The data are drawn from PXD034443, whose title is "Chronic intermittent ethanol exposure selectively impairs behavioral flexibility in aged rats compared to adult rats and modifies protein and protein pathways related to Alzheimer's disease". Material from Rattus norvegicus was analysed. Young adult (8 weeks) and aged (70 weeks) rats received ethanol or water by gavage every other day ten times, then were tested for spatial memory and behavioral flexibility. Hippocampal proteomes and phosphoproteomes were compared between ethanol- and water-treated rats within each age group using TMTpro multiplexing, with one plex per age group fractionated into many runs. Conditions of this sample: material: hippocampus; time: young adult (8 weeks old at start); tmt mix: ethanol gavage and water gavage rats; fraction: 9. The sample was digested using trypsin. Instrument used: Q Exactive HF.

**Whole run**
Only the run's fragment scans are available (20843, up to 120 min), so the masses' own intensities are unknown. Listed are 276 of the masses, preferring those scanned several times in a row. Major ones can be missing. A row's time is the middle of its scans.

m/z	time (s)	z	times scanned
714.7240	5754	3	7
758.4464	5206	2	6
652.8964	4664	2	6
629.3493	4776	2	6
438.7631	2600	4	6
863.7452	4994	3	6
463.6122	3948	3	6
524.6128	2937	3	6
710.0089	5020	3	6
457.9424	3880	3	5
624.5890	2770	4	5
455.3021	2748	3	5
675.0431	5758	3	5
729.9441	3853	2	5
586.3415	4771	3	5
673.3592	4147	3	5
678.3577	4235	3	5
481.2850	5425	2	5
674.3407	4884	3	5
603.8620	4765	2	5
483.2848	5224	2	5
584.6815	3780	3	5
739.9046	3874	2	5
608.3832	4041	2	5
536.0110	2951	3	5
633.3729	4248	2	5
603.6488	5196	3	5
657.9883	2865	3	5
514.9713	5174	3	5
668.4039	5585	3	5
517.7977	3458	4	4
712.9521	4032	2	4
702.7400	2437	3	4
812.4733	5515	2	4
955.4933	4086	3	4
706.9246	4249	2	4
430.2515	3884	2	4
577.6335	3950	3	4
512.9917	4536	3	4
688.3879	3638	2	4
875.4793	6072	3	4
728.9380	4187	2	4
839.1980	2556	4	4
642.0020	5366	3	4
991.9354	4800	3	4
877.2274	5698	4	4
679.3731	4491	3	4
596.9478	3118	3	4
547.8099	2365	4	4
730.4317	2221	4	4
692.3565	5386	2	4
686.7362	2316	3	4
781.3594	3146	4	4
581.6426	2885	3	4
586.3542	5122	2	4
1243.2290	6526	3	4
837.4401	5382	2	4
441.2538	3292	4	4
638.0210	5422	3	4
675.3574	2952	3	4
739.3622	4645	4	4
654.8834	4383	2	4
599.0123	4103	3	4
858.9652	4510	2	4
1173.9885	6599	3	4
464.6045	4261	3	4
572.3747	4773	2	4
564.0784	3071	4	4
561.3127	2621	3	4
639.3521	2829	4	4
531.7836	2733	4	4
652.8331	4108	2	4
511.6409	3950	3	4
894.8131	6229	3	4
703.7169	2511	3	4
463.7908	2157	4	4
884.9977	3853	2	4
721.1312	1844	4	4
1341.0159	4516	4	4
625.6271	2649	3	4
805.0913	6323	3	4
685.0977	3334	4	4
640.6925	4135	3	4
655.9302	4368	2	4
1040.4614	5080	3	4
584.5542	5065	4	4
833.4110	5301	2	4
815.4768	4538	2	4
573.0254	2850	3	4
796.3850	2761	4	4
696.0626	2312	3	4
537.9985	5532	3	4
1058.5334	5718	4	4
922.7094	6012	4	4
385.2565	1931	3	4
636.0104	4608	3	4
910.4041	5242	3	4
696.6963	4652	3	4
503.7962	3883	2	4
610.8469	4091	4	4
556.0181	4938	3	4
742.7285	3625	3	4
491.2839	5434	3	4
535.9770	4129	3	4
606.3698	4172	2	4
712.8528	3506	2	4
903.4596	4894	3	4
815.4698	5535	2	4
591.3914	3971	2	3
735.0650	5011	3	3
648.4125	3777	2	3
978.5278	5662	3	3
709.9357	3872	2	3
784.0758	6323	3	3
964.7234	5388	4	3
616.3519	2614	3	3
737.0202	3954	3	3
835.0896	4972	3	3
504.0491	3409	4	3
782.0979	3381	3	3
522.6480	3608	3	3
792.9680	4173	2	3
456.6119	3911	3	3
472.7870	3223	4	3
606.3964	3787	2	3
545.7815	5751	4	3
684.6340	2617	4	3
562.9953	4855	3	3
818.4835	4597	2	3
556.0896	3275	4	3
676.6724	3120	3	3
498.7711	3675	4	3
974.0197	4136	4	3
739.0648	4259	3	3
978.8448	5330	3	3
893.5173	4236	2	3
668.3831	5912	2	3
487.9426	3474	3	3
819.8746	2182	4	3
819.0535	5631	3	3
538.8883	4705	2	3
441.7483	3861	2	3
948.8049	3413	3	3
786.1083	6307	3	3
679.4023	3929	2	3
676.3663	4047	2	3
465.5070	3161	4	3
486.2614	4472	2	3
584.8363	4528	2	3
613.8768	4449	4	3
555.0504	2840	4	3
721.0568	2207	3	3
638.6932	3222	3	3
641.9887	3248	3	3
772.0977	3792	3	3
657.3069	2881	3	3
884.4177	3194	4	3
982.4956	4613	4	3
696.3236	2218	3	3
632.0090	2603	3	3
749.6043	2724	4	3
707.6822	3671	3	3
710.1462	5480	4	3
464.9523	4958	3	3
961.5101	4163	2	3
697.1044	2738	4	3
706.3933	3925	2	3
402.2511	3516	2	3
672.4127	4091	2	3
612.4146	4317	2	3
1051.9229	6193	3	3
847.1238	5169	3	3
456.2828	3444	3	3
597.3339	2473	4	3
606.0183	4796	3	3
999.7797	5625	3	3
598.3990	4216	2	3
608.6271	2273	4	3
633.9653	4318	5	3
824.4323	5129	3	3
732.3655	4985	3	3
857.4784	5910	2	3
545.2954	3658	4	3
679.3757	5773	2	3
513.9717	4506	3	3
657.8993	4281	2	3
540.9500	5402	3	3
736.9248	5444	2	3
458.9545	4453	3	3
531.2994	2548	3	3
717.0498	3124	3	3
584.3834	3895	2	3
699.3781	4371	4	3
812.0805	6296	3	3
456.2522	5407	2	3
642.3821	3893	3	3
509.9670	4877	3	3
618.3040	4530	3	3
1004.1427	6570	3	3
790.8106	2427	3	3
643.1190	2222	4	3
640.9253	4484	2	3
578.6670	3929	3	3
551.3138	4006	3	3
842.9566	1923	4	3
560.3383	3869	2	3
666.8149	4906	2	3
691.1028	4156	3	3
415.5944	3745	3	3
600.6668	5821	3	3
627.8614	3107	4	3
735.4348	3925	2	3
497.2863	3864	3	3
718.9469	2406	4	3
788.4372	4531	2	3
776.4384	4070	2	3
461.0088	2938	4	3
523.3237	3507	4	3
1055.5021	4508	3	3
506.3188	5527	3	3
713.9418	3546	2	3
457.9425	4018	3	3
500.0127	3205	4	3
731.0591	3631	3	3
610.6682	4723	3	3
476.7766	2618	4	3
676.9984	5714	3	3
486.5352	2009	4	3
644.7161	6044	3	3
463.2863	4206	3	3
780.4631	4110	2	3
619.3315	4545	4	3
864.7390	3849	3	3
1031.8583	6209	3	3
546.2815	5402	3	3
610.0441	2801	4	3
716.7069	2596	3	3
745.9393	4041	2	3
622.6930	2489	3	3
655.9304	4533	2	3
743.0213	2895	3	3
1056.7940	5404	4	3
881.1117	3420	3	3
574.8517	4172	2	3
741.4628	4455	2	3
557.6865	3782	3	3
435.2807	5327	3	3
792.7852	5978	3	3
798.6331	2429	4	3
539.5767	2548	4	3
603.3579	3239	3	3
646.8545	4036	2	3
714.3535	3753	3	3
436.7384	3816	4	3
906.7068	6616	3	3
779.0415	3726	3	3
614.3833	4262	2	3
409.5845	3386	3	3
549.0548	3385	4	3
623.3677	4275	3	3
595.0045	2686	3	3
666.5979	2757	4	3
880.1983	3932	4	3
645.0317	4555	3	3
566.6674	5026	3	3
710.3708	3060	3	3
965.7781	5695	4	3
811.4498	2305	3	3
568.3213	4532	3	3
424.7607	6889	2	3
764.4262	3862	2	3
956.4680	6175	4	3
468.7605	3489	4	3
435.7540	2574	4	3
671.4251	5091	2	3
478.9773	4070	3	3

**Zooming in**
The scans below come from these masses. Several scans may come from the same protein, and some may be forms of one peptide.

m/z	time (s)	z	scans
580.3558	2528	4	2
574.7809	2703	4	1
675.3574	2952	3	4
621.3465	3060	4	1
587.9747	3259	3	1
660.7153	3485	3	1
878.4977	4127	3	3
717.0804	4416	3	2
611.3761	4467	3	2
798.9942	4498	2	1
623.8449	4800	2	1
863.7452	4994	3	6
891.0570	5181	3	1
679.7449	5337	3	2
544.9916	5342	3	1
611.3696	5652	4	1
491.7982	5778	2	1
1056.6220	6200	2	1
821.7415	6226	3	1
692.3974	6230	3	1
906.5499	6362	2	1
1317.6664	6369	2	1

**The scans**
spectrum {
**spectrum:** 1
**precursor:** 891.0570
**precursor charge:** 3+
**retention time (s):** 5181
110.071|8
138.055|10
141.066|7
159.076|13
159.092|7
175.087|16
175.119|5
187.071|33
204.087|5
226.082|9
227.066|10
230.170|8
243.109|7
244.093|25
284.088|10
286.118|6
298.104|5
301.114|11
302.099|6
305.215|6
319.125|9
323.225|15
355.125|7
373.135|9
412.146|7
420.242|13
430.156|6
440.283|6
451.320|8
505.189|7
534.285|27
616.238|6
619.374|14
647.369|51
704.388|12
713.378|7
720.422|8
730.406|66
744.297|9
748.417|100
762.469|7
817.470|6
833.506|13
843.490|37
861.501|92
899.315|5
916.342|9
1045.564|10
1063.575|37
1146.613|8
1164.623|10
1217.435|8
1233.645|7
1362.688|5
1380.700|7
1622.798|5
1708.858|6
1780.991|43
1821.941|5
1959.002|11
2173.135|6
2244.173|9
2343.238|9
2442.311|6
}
Match: [TMTpro]-DNLTLW[Oxidation]TSENQGDEGDAGEGEN
Est. probability: 90%
Also possible: none
Annotation: 748.417 (b4); 861.501 (b5); 730.406 (b4-H2O); 647.369 (b3); 843.490 (b5-H2O); 1063.575 (b6); 187.071 (int EG); 534.285 (b2); 244.093 (y2-H2O); 619.374 (a3); 833.506 (a5); 159.076 (int EG-CO); 420.242 (b1); 301.114 (y3-H2O); 1045.564 (b6-H2O); 1164.623 (b7); 319.125 (y3); 373.135 (int EGDA); 1146.613 (b7-H2O); 720.422 (a4); 159.092 (immonium W); 1380.700 (b9); 243.109 (int NQ); 505.189 (y5); 1233.645 (b8-H2O); 302.099 (y3-NH3); 305.215 (tag ion); 430.156 (y4-H2O); 1622.798 (b11); 1362.688 (b9-H2O)

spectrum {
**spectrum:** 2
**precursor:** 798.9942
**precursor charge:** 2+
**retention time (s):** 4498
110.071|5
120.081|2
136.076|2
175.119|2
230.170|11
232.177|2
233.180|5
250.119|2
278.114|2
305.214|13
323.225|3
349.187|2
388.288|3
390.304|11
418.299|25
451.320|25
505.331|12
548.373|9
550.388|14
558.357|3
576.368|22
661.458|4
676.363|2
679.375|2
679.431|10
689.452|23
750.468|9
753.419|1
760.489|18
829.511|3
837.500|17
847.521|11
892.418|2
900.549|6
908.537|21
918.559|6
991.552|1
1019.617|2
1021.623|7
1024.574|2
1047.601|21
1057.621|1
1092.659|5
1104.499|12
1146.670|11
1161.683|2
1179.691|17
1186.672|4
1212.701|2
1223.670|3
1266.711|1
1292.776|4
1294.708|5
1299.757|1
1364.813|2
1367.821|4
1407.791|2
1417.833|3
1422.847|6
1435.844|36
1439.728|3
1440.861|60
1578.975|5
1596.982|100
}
Match: [TMTpro]-ISAIASAEVK[TMTpro]
Est. probability: 99%
Also possible: none
Annotation: 1596.982 (prec); 418.299 (b1); 451.320 (y1); 689.452 (b4); 576.368 (b3); 1047.601 (b8); 908.537 (y6); 760.489 (b5); 837.500 (y5); 1179.691 (y9); 550.388 (y2); 305.214 (tag ion); 505.331 (b2); 390.304 (a1); 1146.670 (b9); 847.521 (b6); 679.431 (y3); 750.468 (y4); 548.373 (a3); 1021.623 (y7); 918.559 (b7); 900.549 (b7-H2O); 1092.659 (y8); 661.458 (a4); 558.357 (b3-H2O); 829.511 (b6-H2O); 1161.683 (y9-H2O)

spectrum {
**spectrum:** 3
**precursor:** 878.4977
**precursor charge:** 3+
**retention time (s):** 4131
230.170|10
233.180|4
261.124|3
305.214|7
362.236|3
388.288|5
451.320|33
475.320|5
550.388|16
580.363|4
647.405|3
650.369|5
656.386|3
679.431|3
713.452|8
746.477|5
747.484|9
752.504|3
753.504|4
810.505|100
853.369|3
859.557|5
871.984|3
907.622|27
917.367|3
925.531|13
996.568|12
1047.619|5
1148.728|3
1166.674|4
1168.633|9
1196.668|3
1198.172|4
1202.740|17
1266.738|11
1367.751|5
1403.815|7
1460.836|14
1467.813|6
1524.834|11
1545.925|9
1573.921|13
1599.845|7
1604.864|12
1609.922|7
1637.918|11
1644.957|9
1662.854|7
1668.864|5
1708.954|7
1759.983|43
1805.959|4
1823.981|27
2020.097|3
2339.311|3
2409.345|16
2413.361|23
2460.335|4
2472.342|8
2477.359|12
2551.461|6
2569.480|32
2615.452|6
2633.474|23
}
Match: [TMTpro]-GLK[TMTpro]PM[Oxidation]DSNGLADPYVK[TMTpro]
Est. probability: 99%
Also possible: none
Annotation: 810.505 (y4); 1759.983 (b12-CH4SO); 451.320 (y1); 907.622 (b3); 1823.981 (b12); 2633.474 (prec); 1202.740 (b6-CH4SO); 550.388 (y2); 1460.836 (b9-CH4SO); 1573.921 (b10-CH4SO); 925.531 (y5); 996.568 (y6); 1524.834 (b9); 1637.918 (b10); 1266.738 (b6); 1644.957 (b11-CH4SO); 713.452 (y3); 1609.922 (a10); 1403.815 (b8-CH4SO); 1708.954 (b11); 305.214 (tag ion); 1467.813 (b8); 1367.751 (y10); 475.320 (b2); 1805.959 (b12-H2O); 1166.674 (y8); 261.124 (int PY); 362.236 (b1); 2020.097 (b14-CH4SO)

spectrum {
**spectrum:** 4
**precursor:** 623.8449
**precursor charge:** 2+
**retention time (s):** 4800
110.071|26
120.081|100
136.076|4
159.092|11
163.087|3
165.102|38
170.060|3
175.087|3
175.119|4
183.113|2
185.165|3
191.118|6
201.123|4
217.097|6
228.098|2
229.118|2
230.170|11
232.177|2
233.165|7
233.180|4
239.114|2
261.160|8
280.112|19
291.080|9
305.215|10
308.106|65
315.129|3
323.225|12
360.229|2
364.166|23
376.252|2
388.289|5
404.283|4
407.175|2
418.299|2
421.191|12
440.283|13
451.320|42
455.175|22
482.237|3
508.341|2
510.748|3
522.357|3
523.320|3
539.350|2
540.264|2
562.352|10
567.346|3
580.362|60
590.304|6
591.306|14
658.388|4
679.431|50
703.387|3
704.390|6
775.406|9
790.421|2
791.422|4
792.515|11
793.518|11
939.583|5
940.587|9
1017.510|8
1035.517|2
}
Match: FC[Carbamidomethyl]FLVEK[TMTpro]
Est. probability: 98%
Also possible: none
Annotation: 120.081 (immonium F); 308.106 (b2); 580.362 (y2); 679.431 (y3); 451.320 (y1); 455.175 (b3); 280.112 (a2); 421.191 (int C[Carbamidomethyl]FL); 792.515 (y4); 305.215 (tag ion); 562.352 (y2-H2O); 261.160 (int FL); 233.165 (int FL-CO); 939.583 (y5); 201.123 (int VE-CO); 360.229 (int FLV); 229.118 (int VE)

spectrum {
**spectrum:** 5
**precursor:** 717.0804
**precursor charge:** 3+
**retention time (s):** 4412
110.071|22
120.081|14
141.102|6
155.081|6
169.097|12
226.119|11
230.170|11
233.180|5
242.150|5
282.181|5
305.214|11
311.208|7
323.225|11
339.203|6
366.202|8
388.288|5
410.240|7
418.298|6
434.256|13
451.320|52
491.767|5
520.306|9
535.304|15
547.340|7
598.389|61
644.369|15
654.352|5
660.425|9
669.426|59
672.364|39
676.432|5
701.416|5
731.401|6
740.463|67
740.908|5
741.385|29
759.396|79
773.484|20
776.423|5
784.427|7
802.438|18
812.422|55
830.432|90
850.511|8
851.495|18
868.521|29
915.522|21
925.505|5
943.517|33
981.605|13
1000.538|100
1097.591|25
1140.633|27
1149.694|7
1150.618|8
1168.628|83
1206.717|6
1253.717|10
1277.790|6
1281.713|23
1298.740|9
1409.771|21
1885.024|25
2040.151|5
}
Match: [TMTpro]-ETHSALGPALQAAFK[TMTpro]
Est. probability: 99%
Also possible: none
Annotation: 1000.538 (b7); 830.432 (b5); 1168.628 (b9); 759.396 (b4); 740.463 (y4); 598.389 (y2); 669.426 (y3); 812.422 (b5-H2O); 451.320 (y1); 672.364 (b3); 943.517 (b6); 741.385 (b4-H2O); 868.521 (y5); 1140.633 (a9); 1097.591 (b8); 1281.713 (b10); 110.071 (immonium H); 915.522 (a6); 1409.771 (b11); 851.495 (y5-NH3); 802.438 (a5); 644.369 (a3); 535.304 (b2); 120.081 (immonium F); 981.605 (y6); 434.256 (b1); 169.097 (int PA); 305.214 (tag ion); 226.119 (int GPA); 1253.717 (a10); 1150.618 (b9-H2O); 410.240 (int PALQ); 1149.694 (y8); 155.081 (int GP); 141.102 (int PA-CO); 1206.717 (y9); 339.203 (int ALGP); 731.401 (a4); 740.908 (b12^2); 776.423 (b13^2); 925.505 (b6-H2O); 282.181 (int PAL); 654.352 (b3-H2O); 491.767 (b7-H2O^2); 242.150 (int LQ)

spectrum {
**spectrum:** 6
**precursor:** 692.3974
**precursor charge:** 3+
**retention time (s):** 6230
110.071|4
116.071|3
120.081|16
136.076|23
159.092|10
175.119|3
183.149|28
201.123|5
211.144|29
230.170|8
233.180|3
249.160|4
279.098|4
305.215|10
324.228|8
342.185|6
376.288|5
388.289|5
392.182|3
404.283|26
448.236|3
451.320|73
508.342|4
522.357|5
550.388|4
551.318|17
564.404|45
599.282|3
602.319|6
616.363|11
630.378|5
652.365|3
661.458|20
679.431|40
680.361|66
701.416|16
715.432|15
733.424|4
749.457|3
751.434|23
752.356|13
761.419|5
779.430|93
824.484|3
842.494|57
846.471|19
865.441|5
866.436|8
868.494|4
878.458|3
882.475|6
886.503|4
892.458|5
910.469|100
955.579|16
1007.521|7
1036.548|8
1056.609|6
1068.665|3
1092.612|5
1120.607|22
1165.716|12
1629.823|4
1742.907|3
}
Match: [TMTpro]-VM[Oxidation]EVMPLIYDLK[TMTpro]
Est. probability: 99%
Also possible: none
Annotation: 910.469 (b5); 779.430 (b4); 451.320 (y1); 680.361 (b3); 842.494 (y4); 564.404 (y2); 679.431 (y3); 211.144 (int PL); 183.149 (int PL-CO); 404.283 (b1); 751.434 (a4); 136.076 (immonium Y); 1120.607 (b7); 846.471 (b5-CH4SO); 551.318 (b2); 955.579 (y5); 715.432 (b4-CH4SO); 1165.716 (y7); 616.363 (b3-CH4SO); 305.215 (tag ion); 324.228 (int PLI); 1007.521 (b6); 602.319 (int PLIYD); 1056.609 (b7-CH4SO); 882.475 (a5); 342.185 (int MPL); 892.458 (b5-H2O); 376.288 (a1); 1092.612 (a7); 761.419 (b4-H2O); 279.098 (int YD); 392.182 (int IYD); 1068.665 (y6); 652.365 (a3); 824.484 (y4-H2O)

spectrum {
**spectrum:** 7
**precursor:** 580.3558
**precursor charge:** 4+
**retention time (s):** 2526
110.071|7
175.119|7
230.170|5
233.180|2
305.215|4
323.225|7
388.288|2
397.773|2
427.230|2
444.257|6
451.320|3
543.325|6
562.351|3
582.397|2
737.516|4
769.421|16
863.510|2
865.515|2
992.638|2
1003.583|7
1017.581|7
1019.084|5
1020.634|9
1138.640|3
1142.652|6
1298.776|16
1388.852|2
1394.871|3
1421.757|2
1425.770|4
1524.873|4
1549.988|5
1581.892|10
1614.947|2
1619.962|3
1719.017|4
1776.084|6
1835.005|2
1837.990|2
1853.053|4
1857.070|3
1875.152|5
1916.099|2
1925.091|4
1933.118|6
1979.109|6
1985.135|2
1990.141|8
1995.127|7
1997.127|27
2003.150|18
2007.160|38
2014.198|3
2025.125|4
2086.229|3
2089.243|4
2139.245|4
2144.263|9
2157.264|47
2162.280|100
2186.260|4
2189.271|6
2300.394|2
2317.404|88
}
Match: [TMTpro]-K[TMTpro]GPEPK[TMTpro]PEVPATR
Est. probability: 99%
Also possible: none
Annotation: 769.421 (y7); 1298.776 (y9); 1581.892 (y12); 1020.634 (b4); 175.119 (y1); 444.257 (y4); 543.325 (y5); 1776.084 (b8); 1549.988 (b6); 1875.152 (b9); 305.215 (tag ion); 1524.873 (y11); 737.516 (b1); 427.230 (y4-NH3); 397.773 (b2^2); 992.638 (a4)

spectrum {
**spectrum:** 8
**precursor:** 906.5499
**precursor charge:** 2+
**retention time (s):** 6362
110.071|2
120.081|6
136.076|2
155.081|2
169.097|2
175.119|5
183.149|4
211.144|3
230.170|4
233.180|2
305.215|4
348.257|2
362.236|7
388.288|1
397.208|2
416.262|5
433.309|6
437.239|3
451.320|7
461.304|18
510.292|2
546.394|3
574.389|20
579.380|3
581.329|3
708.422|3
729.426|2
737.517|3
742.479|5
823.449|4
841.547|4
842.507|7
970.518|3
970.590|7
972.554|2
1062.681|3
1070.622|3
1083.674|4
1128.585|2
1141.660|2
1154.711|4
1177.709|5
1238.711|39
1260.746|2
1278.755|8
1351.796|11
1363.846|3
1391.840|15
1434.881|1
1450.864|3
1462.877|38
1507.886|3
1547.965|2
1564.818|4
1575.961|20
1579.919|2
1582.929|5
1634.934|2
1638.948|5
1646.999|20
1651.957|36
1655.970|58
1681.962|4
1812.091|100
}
Match: [TMTpro]-GVLPAVELAIEQIR
Est. probability: 99%
Also possible: none
Annotation: 1812.091 (prec); 1238.711 (y11); 574.389 (b3); 461.304 (b2); 1351.796 (y12); 970.590 (b7); 362.236 (b1); 842.507 (y7); 433.309 (a2); 175.119 (y1); 416.262 (y3); 742.479 (b5); 1154.711 (b9); 841.547 (b6); 1083.674 (b8); 305.215 (tag ion); 1450.864 (y13); 546.394 (a3); 581.329 (int PAVELA); 1070.622 (y9); 1141.660 (y10); 397.208 (int PAVE); 729.426 (y6); 510.292 (int PAVEL)

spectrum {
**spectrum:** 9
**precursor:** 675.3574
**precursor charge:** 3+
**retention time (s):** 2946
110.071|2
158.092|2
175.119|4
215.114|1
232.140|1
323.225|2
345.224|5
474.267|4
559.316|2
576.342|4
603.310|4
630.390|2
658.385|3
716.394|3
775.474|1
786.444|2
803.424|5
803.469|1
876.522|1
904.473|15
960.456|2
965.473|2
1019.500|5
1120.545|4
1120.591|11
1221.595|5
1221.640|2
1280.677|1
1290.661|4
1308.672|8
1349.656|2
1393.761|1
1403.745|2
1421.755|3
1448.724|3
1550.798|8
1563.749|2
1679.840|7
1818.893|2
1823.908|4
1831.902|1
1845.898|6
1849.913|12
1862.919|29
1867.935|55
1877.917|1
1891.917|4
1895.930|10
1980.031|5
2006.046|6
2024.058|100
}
Match: [TMTpro]-RDVQTTDTSIEELGR
Est. probability: 99%
Also possible: none
Annotation: 2024.058 (prec); 904.473 (y8); 1120.591 (b7); 1550.798 (b11); 1308.672 (b9); 1679.840 (b12); 803.424 (y7); 1019.500 (y9); 345.224 (y3); 1221.595 (y11); 1120.545 (y10); 175.119 (y1); 603.310 (y5); 576.342 (b2); 474.267 (y4); 1290.661 (b9-H2O); 1421.755 (b10); 716.394 (y6); 1448.724 (y13); 658.385 (b3-NH3); 786.444 (b4-NH3); 559.316 (b2-NH3); 1221.640 (b8); 158.092 (y1-NH3); 1563.749 (y14); 1349.656 (y12); 1403.745 (b10-H2O); 215.114 (y2-NH3); 803.469 (b4); 232.140 (y2); 1393.761 (a10); 1280.677 (a9); 775.474 (a4)

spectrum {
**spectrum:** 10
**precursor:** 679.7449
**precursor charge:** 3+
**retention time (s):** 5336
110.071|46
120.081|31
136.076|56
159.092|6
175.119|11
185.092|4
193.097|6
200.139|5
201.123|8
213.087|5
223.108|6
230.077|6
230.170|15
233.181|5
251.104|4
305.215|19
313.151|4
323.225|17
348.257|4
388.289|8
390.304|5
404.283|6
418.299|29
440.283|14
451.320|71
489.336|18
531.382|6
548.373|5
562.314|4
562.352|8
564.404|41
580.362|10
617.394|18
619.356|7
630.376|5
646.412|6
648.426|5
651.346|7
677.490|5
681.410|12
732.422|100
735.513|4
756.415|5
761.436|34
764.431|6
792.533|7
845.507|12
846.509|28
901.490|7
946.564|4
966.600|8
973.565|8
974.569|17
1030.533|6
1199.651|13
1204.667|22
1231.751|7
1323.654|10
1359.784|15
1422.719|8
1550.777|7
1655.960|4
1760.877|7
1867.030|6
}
Match: [TMTpro]-LAQDIQVSSGGILK[TMTpro]
Est. probability: 99%
Also possible: none
Annotation: 732.422 (b4); 451.320 (y1); 564.404 (y2); 418.299 (b1); 305.215 (tag ion); 489.336 (b2); 617.394 (b3); 845.507 (b5); 973.565 (b6); 390.304 (a1); 677.490 (y3)

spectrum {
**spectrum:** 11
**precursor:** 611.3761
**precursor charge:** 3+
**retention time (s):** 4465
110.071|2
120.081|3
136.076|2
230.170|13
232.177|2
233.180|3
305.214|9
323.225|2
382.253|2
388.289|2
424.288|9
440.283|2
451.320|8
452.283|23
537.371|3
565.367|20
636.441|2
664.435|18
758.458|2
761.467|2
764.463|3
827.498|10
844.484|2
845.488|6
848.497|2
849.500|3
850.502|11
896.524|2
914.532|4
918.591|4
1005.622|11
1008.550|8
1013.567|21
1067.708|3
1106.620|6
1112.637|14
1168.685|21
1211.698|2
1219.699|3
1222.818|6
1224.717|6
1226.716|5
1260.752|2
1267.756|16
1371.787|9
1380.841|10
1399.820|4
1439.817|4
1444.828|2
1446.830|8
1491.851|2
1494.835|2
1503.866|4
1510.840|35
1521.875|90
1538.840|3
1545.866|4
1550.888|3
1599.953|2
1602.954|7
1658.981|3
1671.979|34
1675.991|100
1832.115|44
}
Match: no reliable match

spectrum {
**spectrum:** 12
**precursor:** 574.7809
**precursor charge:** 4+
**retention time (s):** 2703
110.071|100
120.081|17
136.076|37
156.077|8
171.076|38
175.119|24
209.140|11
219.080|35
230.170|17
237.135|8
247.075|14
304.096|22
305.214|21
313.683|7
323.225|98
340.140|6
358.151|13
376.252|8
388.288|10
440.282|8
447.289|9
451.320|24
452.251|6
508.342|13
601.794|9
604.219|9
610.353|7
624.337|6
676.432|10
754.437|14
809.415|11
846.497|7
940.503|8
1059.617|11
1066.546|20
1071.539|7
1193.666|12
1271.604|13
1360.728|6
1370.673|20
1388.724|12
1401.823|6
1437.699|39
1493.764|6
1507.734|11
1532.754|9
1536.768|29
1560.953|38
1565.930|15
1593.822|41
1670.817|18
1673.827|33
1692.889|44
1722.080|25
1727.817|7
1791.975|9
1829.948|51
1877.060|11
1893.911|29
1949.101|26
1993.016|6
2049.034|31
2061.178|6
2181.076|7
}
Match: no reliable match

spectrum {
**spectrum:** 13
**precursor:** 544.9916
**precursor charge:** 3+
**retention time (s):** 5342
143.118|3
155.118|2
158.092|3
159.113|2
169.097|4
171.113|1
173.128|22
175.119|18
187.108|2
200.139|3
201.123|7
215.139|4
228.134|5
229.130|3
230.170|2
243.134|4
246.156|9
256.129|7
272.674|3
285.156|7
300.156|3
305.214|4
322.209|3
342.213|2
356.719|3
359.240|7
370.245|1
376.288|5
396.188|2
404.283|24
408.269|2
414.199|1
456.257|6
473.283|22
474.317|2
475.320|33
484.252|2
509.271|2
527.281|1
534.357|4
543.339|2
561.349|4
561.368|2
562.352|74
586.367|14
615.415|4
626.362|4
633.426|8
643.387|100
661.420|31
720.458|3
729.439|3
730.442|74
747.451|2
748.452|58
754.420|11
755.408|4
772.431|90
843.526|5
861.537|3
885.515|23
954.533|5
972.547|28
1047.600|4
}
Match: [TMTpro]-VASVSLEGLNLAR
Est. probability: 99%
Also possible: none
Annotation: 643.387 (y6); 772.431 (y7); 730.442 (b5-H2O); 562.352 (b3); 748.452 (b5); 475.320 (b2); 661.420 (b4); 972.547 (y9); 404.283 (b1); 885.515 (y8); 173.128 (int SL-CO); 473.283 (y4); 175.119 (y1); 586.367 (y5); 754.420 (y7-H2O); 246.156 (y2); 633.426 (a4); 359.240 (y3); 201.123 (int SL); 285.156 (int GLN); 456.257 (y4-NH3); 228.134 (int LN); 376.288 (a1); 954.533 (y9-H2O); 843.526 (b6-H2O); 534.357 (a3); 215.139 (int LE-CO); 755.408 (y7-NH3); 169.097 (int SV-H2O); 626.362 (y6-NH3); 243.134 (int LE); 305.214 (tag ion); 1047.600 (b8); 143.118 (int GL-CO); 861.537 (b6); 229.130 (y2-NH3); 158.092 (y1-NH3); 720.458 (a5); 200.139 (int LN-CO); 300.156 (int LEG); 159.113 (int SV-CO); 342.213 (y3-NH3); 187.108 (int SV); 171.113 (int GL); 414.199 (int EGLN)

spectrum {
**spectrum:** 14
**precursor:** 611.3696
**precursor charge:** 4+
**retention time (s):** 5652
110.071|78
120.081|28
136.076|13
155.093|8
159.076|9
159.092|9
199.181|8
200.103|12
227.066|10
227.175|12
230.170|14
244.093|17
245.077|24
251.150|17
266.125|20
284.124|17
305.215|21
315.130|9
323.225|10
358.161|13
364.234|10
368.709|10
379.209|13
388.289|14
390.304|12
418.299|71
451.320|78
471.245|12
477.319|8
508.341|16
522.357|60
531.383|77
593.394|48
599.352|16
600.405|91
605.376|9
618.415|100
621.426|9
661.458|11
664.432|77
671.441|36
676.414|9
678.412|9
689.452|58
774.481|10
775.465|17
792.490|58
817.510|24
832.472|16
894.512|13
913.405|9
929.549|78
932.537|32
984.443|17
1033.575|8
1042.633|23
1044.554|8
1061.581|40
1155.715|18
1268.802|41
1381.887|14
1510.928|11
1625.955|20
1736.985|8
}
Match: [TMTpro]-LLSAQDEILLLHQAAAK[TMTpro]
Est. probability: 99%
Also possible: none
Annotation: 618.415 (b3); 600.405 (b3-H2O); 451.320 (y1); 110.071 (immonium H); 929.549 (y6); 531.383 (b2); 664.432 (y4); 418.299 (b1); 522.357 (y2); 689.452 (b4); 792.490 (y5); 593.394 (y3); 1268.802 (y9); 1061.581 (b7); 671.441 (b4-H2O); 932.537 (b6); 817.510 (b5); 245.077 (int DE); 1042.633 (y7); 305.215 (tag ion); 266.125 (int HQ); 1625.955 (y12); 1155.715 (y8); 775.465 (y5-NH3); 244.093 (int QD); 251.150 (int LH); 1381.887 (y10); 358.161 (int DEI); 379.209 (int LHQ); 200.103 (int AQ); 471.245 (int DEIL); 390.304 (a1); 227.175 (int IL); 661.458 (a4); 1510.928 (y11); 364.234 (int LLH); 227.066 (int DE-H2O); 315.130 (int AQD); 159.076 (int SA); 1044.554 (b7-NH3); 477.319 (int LLLH); 1736.985 (y13-NH3); 199.181 (int IL-CO)

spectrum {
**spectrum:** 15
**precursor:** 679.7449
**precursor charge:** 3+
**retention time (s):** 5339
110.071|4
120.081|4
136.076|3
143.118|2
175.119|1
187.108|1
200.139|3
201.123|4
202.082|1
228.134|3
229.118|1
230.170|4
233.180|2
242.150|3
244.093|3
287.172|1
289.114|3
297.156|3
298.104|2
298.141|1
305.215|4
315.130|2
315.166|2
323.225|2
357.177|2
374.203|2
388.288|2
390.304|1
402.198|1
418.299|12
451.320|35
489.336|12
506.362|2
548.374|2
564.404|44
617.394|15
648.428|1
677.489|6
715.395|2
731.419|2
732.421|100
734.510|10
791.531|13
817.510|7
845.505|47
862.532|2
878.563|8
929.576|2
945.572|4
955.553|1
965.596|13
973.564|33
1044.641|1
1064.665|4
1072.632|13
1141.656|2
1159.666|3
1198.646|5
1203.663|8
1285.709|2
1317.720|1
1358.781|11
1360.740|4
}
The same precursor as scan 10 and at about the same time. Shared peaks include scan 10's b2, b3, b4, b5, b6, y1, y2 and y3.
Match: [TMTpro]-LAQDIQVSSGGILK[TMTpro]
Est. probability: 99%
Also possible: none
Annotation: 732.421 (b4); 845.505 (b5); 564.404 (y2); 451.320 (y1); 973.564 (b6); 617.394 (b3); 1072.632 (b7); 965.596 (y7); 791.531 (y5); 418.299 (b1); 489.336 (b2); 734.510 (y4); 878.563 (y6); 817.510 (a5); 677.489 (y3); 945.572 (a6); 305.215 (tag ion); 1360.740 (b11); 201.123 (int DI-CO); 1064.665 (y8); 1159.666 (b8); 242.150 (int IQ); 244.093 (int QD); 200.139 (int QV-CO); 297.156 (int QVS-H2O); 289.114 (int SSGG); 228.134 (int QV); 315.130 (int AQD); 715.395 (b4-NH3); 1141.656 (b8-H2O); 315.166 (int QVS); 357.177 (int QDI); 1285.709 (b10-H2O); 390.304 (a1); 229.118 (int DI); 402.198 (int QVSS); 955.553 (b6-H2O); 202.082 (int SGG); 187.108 (int VS); 1044.641 (a7)

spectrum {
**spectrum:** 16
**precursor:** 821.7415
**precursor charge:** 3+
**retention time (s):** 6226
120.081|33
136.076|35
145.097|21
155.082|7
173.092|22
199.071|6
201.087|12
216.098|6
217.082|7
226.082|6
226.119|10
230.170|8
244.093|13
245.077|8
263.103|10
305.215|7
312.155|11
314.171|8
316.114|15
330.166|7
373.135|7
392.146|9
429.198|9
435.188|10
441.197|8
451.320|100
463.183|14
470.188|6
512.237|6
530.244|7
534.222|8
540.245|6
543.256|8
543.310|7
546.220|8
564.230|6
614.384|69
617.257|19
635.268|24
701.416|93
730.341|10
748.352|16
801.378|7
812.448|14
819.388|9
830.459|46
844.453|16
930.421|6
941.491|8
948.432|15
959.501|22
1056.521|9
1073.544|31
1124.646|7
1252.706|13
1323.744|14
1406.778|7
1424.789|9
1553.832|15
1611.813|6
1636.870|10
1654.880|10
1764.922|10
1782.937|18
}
Match: TAFDEAIAELDTLNEESYK[TMTpro]
Est. probability: 99%
Also possible: none
Annotation: 451.320 (y1); 701.416 (y3); 614.384 (y2); 830.459 (y4); 136.076 (immonium Y); 120.081 (immonium F); 1073.544 (y6); 635.268 (b6); 959.501 (y5); 173.092 (b2); 145.097 (a2); 617.257 (b6-H2O); 748.352 (b7); 316.114 (int DEA); 948.432 (b9); 463.183 (int AFDE); 812.448 (y4-H2O); 244.093 (int NE); 201.087 (int EA); 312.155 (int LDT-H2O); 263.103 (int FD); 435.188 (b4); 730.341 (b7-H2O); 819.388 (b8); 429.198 (int DEAI); 1056.521 (y6-NH3); 392.146 (int FDE); 941.491 (y5-H2O); 314.171 (int EAI); 546.220 (b5-H2O); 245.077 (int DE); 305.215 (tag ion); 801.378 (b8-H2O); 217.082 (int DT); 373.135 (int NEE); 330.166 (int LDT); 155.082 (b2-H2O); 564.230 (b5); 226.082 (int NE-H2O); 930.421 (b9-H2O); 199.071 (int DT-H2O); 216.098 (int NE-CO)

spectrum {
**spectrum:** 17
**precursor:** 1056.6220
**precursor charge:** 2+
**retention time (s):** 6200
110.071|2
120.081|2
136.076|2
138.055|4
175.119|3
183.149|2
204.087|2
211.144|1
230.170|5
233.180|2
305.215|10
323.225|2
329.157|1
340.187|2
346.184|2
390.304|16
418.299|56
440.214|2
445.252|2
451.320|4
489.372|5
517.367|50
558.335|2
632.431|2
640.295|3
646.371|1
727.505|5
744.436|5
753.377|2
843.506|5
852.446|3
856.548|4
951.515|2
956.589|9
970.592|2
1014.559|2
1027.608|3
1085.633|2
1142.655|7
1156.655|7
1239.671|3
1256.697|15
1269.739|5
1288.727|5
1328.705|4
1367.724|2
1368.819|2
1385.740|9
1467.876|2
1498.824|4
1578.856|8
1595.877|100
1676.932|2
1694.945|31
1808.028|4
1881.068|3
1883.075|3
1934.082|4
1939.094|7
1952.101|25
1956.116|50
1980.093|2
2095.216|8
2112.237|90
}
Match: [TMTpro]-IVPLENGEIVVSLVNGR
Est. probability: 99%
Also possible: none
Annotation: 1595.877 (y15); 2112.237 (prec); 418.299 (b1); 517.367 (b2); 1694.945 (y16); 390.304 (a1); 1256.697 (y12); 305.215 (tag ion); 1385.740 (y13); 956.589 (y9); 1578.856 (y15-NH3); 1156.655 (b8); 1142.655 (y11); 1269.739 (b9); 744.436 (y7); 843.506 (y8); 489.372 (a2); 727.505 (b4); 1498.824 (y14); 856.548 (b5); 640.295 (int PLENGE); 175.119 (y1); 1027.608 (b7); 1239.671 (y12-NH3); 183.149 (int PL-CO); 445.252 (y4); 1368.819 (b10); 970.592 (b6); 558.335 (y5); 1085.633 (y10); 346.184 (y3); 1467.876 (b11); 340.187 (int PLE); 1676.932 (y16-H2O); 1367.724 (y13-H2O); 211.144 (int PL); 329.157 (y3-NH3)

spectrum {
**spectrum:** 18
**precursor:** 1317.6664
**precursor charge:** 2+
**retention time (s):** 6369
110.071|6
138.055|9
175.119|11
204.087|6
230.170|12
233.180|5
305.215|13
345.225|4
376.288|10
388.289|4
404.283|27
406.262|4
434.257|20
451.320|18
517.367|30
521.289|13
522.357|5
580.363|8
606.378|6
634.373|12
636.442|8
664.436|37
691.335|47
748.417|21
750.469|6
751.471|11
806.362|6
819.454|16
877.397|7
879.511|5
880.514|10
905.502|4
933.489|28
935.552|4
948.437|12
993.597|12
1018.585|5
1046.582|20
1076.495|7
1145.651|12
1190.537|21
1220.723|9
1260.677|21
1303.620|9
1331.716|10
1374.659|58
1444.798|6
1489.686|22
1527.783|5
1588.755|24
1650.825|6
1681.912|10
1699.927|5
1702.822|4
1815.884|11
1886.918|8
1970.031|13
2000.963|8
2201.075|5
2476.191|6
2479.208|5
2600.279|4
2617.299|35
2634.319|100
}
Match: [TMTpro]-ESLNANIVDAINQAADC[Carbamidomethyl]WGIR
Est. probability: 99%
Also possible: none
Annotation: 2634.319 (prec); 1374.659 (y12); 691.335 (y5); 933.489 (b6); 1588.755 (y14); 1489.686 (y13); 748.417 (b4); 1260.677 (b9); 1190.537 (y10); 434.257 (b1); 1046.582 (b7); 819.454 (b5); 521.289 (b2); 305.215 (tag ion); 634.373 (b3); 1145.651 (b8); 948.437 (y8); 1815.884 (y16); 175.119 (y1); 1331.716 (b10); 1303.620 (y11); 1886.918 (y17); 2000.963 (y18); 877.397 (y7); 1076.495 (y9); 806.362 (y6); 1444.798 (b11); 606.378 (a3); 1018.585 (a7); 2201.075 (y20); 905.502 (a6); 406.262 (a1); 345.225 (y3)

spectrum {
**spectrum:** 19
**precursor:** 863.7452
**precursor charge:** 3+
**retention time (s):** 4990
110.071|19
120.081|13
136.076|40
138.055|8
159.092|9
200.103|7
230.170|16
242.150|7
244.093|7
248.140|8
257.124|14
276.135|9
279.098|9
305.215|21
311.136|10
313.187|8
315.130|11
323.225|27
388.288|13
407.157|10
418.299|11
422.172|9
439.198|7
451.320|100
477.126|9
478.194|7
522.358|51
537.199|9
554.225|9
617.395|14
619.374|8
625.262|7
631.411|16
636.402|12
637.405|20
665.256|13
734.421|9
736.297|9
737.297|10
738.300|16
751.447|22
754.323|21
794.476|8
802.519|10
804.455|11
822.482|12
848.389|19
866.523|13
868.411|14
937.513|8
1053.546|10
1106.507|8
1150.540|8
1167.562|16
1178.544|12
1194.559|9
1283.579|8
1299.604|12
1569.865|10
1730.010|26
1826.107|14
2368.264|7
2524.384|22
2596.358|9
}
Match: no reliable match

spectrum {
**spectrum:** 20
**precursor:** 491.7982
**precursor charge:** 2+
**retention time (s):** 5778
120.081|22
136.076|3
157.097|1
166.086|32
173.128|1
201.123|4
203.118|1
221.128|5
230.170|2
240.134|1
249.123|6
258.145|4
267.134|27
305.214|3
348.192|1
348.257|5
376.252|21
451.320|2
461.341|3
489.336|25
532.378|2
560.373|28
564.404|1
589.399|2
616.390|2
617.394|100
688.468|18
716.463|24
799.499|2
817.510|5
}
Match: [TMTpro]-ALAGVTF
Est. probability: 99%
Also possible: none
Annotation: 617.394 (b4); 166.086 (y1); 560.373 (b3); 267.134 (y2); 489.336 (b2); 716.463 (b5); 120.081 (immonium F); 376.252 (b1); 688.468 (a5); 249.123 (y2-H2O); 817.510 (b6); 348.257 (a1); 201.123 (int VT); 258.145 (int GVT); 461.341 (a2); 305.214 (tag ion); 799.499 (b6-H2O); 532.378 (a3); 589.399 (a4); 157.097 (int GV); 348.192 (y3-H2O); 173.128 (int VT-CO); 240.134 (int GVT-H2O)

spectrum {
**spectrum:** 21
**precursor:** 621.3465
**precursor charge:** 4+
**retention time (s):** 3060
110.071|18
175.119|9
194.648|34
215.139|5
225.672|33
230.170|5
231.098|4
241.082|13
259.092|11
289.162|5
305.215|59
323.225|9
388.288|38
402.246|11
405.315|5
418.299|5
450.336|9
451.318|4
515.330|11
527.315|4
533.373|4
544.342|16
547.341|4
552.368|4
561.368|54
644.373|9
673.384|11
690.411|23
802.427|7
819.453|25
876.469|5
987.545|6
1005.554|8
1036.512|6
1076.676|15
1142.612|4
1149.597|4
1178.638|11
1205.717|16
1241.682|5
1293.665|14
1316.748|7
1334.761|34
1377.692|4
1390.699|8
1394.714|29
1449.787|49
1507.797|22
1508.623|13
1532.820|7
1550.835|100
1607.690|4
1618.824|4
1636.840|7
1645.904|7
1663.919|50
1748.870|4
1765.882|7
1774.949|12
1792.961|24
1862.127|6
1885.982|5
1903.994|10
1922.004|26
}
Match: [TMTpro]-KQEELTDEEK[TMTpro]EIINR
Est. probability: 60%
Also possible: K[TMTpro]QEELTDEEK[TMTpro]EIINR [35%]
Too few site-determining ions to place the modification firmly.
Annotation (first sequence): 1550.835 (y10); 305.215 (tag ion); 561.368 (b2); 1663.919 (y11); 1449.787 (y9); 1334.761 (y8); 1922.004 (y13); 819.453 (b4); 1792.961 (y12); 690.411 (b3); 544.342 (b2-NH3); 1205.717 (y7); 1076.676 (y6); 241.082 (int EE-H2O); 1774.949 (y12-H2O); 402.246 (y3); 515.330 (y4); 259.092 (int EE); 673.384 (b3-NH3); 1903.994 (y13-H2O); 644.373 (y5); 175.119 (y1); 1532.820 (y10-H2O); 802.427 (b4-NH3); 1316.748 (y8-H2O); 1645.904 (y11-H2O); 215.139 (int LT); 405.315 (a1); 289.162 (y2); 1241.682 (prec^2); 533.373 (a2); 231.098 (int EE-CO)

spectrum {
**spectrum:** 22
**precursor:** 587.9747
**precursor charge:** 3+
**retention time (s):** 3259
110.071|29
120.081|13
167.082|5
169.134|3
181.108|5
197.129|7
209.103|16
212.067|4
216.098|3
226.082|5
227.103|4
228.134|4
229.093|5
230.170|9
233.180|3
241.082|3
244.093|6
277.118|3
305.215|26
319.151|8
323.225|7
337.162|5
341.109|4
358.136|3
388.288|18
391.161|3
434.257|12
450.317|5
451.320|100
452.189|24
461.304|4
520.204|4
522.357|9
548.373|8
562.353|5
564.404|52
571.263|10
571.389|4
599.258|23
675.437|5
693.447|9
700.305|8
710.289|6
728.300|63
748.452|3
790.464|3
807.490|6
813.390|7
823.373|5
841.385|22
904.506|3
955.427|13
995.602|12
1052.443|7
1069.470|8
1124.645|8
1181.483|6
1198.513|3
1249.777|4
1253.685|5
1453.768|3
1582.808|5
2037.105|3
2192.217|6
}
Match: no confident match

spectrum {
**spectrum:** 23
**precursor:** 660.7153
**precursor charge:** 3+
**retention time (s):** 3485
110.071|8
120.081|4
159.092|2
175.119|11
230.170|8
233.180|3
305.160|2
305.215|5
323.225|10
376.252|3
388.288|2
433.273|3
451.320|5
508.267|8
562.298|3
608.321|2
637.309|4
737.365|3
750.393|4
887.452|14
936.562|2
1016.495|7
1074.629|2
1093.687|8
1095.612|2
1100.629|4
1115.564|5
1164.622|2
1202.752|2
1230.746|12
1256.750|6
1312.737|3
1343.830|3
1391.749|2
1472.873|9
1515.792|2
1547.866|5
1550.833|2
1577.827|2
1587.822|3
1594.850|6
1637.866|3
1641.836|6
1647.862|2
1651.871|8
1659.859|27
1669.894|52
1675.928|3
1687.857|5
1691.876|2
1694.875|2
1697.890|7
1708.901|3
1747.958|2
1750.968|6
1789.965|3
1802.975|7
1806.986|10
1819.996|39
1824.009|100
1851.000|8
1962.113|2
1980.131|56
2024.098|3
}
Match: [TMTpro]-QK[TMTpro]VEHIEWFR
Est. probability: 99%
Also possible: none
Annotation: 1980.131 (prec); 887.452 (y6); 1230.746 (b5); 175.119 (y1); 1472.873 (b7); 110.071 (immonium H); 1093.687 (b4); 508.267 (y3); 1016.495 (y7); 305.215 (tag ion); 1115.564 (y8); 1547.866 (y9); 750.393 (y5); 637.309 (y4); 120.081 (immonium F); 433.273 (b1); 1343.830 (b6); 1202.752 (a5); 305.160 (y2-NH3); 159.092 (immonium W)

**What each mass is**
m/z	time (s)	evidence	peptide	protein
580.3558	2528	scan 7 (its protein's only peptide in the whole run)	[TMTpro]-K[TMTpro]GPEPK[TMTpro]PEVPATR	Mast4 (rests on one peptide)
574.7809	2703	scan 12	not assigned	-
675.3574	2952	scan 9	[TMTpro]-RDVQTTDTSIEELGR	Stoml2
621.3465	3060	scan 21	[TMTpro]-KQEELTDEEK[TMTpro]EIINR (site uncertain)	Rph3a
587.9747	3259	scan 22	not assigned	-
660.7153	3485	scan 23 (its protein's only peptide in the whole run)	[TMTpro]-QK[TMTpro]VEHIEWFR	Mrps31 (rests on one peptide)
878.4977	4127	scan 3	[TMTpro]-GLK[TMTpro]PM[Oxidation]DSNGLADPYVK[TMTpro]	Rph3a
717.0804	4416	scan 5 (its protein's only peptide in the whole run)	[TMTpro]-ETHSALGPALQAAFK[TMTpro]	Sec24b (rests on one peptide)
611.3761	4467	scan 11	not assigned	-
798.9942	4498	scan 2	[TMTpro]-ISAIASAEVK[TMTpro]	Rasa3
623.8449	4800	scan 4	FC[Carbamidomethyl]FLVEK[TMTpro]	Baiap2
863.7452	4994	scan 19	not assigned	-
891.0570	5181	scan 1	[TMTpro]-DNLTLW[Oxidation]TSENQGDEGDAGEGEN	Ywhab
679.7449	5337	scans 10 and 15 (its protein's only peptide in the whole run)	[TMTpro]-LAQDIQVSSGGILK[TMTpro]	Entpd1 (rests on one peptide)
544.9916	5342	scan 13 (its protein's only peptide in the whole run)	[TMTpro]-VASVSLEGLNLAR	Ppfia2 (rests on one peptide)
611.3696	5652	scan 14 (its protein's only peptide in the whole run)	[TMTpro]-LLSAQDEILLLHQAAAK[TMTpro]	Slmap (rests on one peptide)
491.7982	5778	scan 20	[TMTpro]-ALAGVTF	Baiap2
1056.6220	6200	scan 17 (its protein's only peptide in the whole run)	[TMTpro]-IVPLENGEIVVSLVNGR	Lama5 (rests on one peptide)
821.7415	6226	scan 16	TAFDEAIAELDTLNEESYK[TMTpro]	Ywhab
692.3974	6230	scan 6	[TMTpro]-VM[Oxidation]EVMPLIYDLK[TMTpro]	Pdpr
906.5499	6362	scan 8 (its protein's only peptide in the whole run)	[TMTpro]-GVLPAVELAIEQIR	Gabbr2 (rests on one peptide)
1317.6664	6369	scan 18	[TMTpro]-ESLNANIVDAINQAADC[Carbamidomethyl]WGIR	Stoml2

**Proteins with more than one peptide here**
- Scans 1 and 16: 2 peptides of 14-3-3 protein beta/alpha (Ywhab, P35213). These scans cover residues 196-214 and 225-246 of its 246 residues.
- Scans 3 and 21: 2 peptides of Rabphilin-3A (Rph3a, P47709). These scans cover residues 42-56 and 408-423 of its 684 residues.
- Scans 4 and 20: 2 peptides of BAR/IMD domain-containing adapter protein 2 (Baiap2, Q6GMN2). These scans cover residues 41-47 and 194-200 of its 535 residues.
- Scans 9 and 18: 2 peptides of Stomatin-like protein 2, mitochondrial (Stoml2, Q4FZT0). These scans cover residues 151-171 and 335-349 of its 353 residues.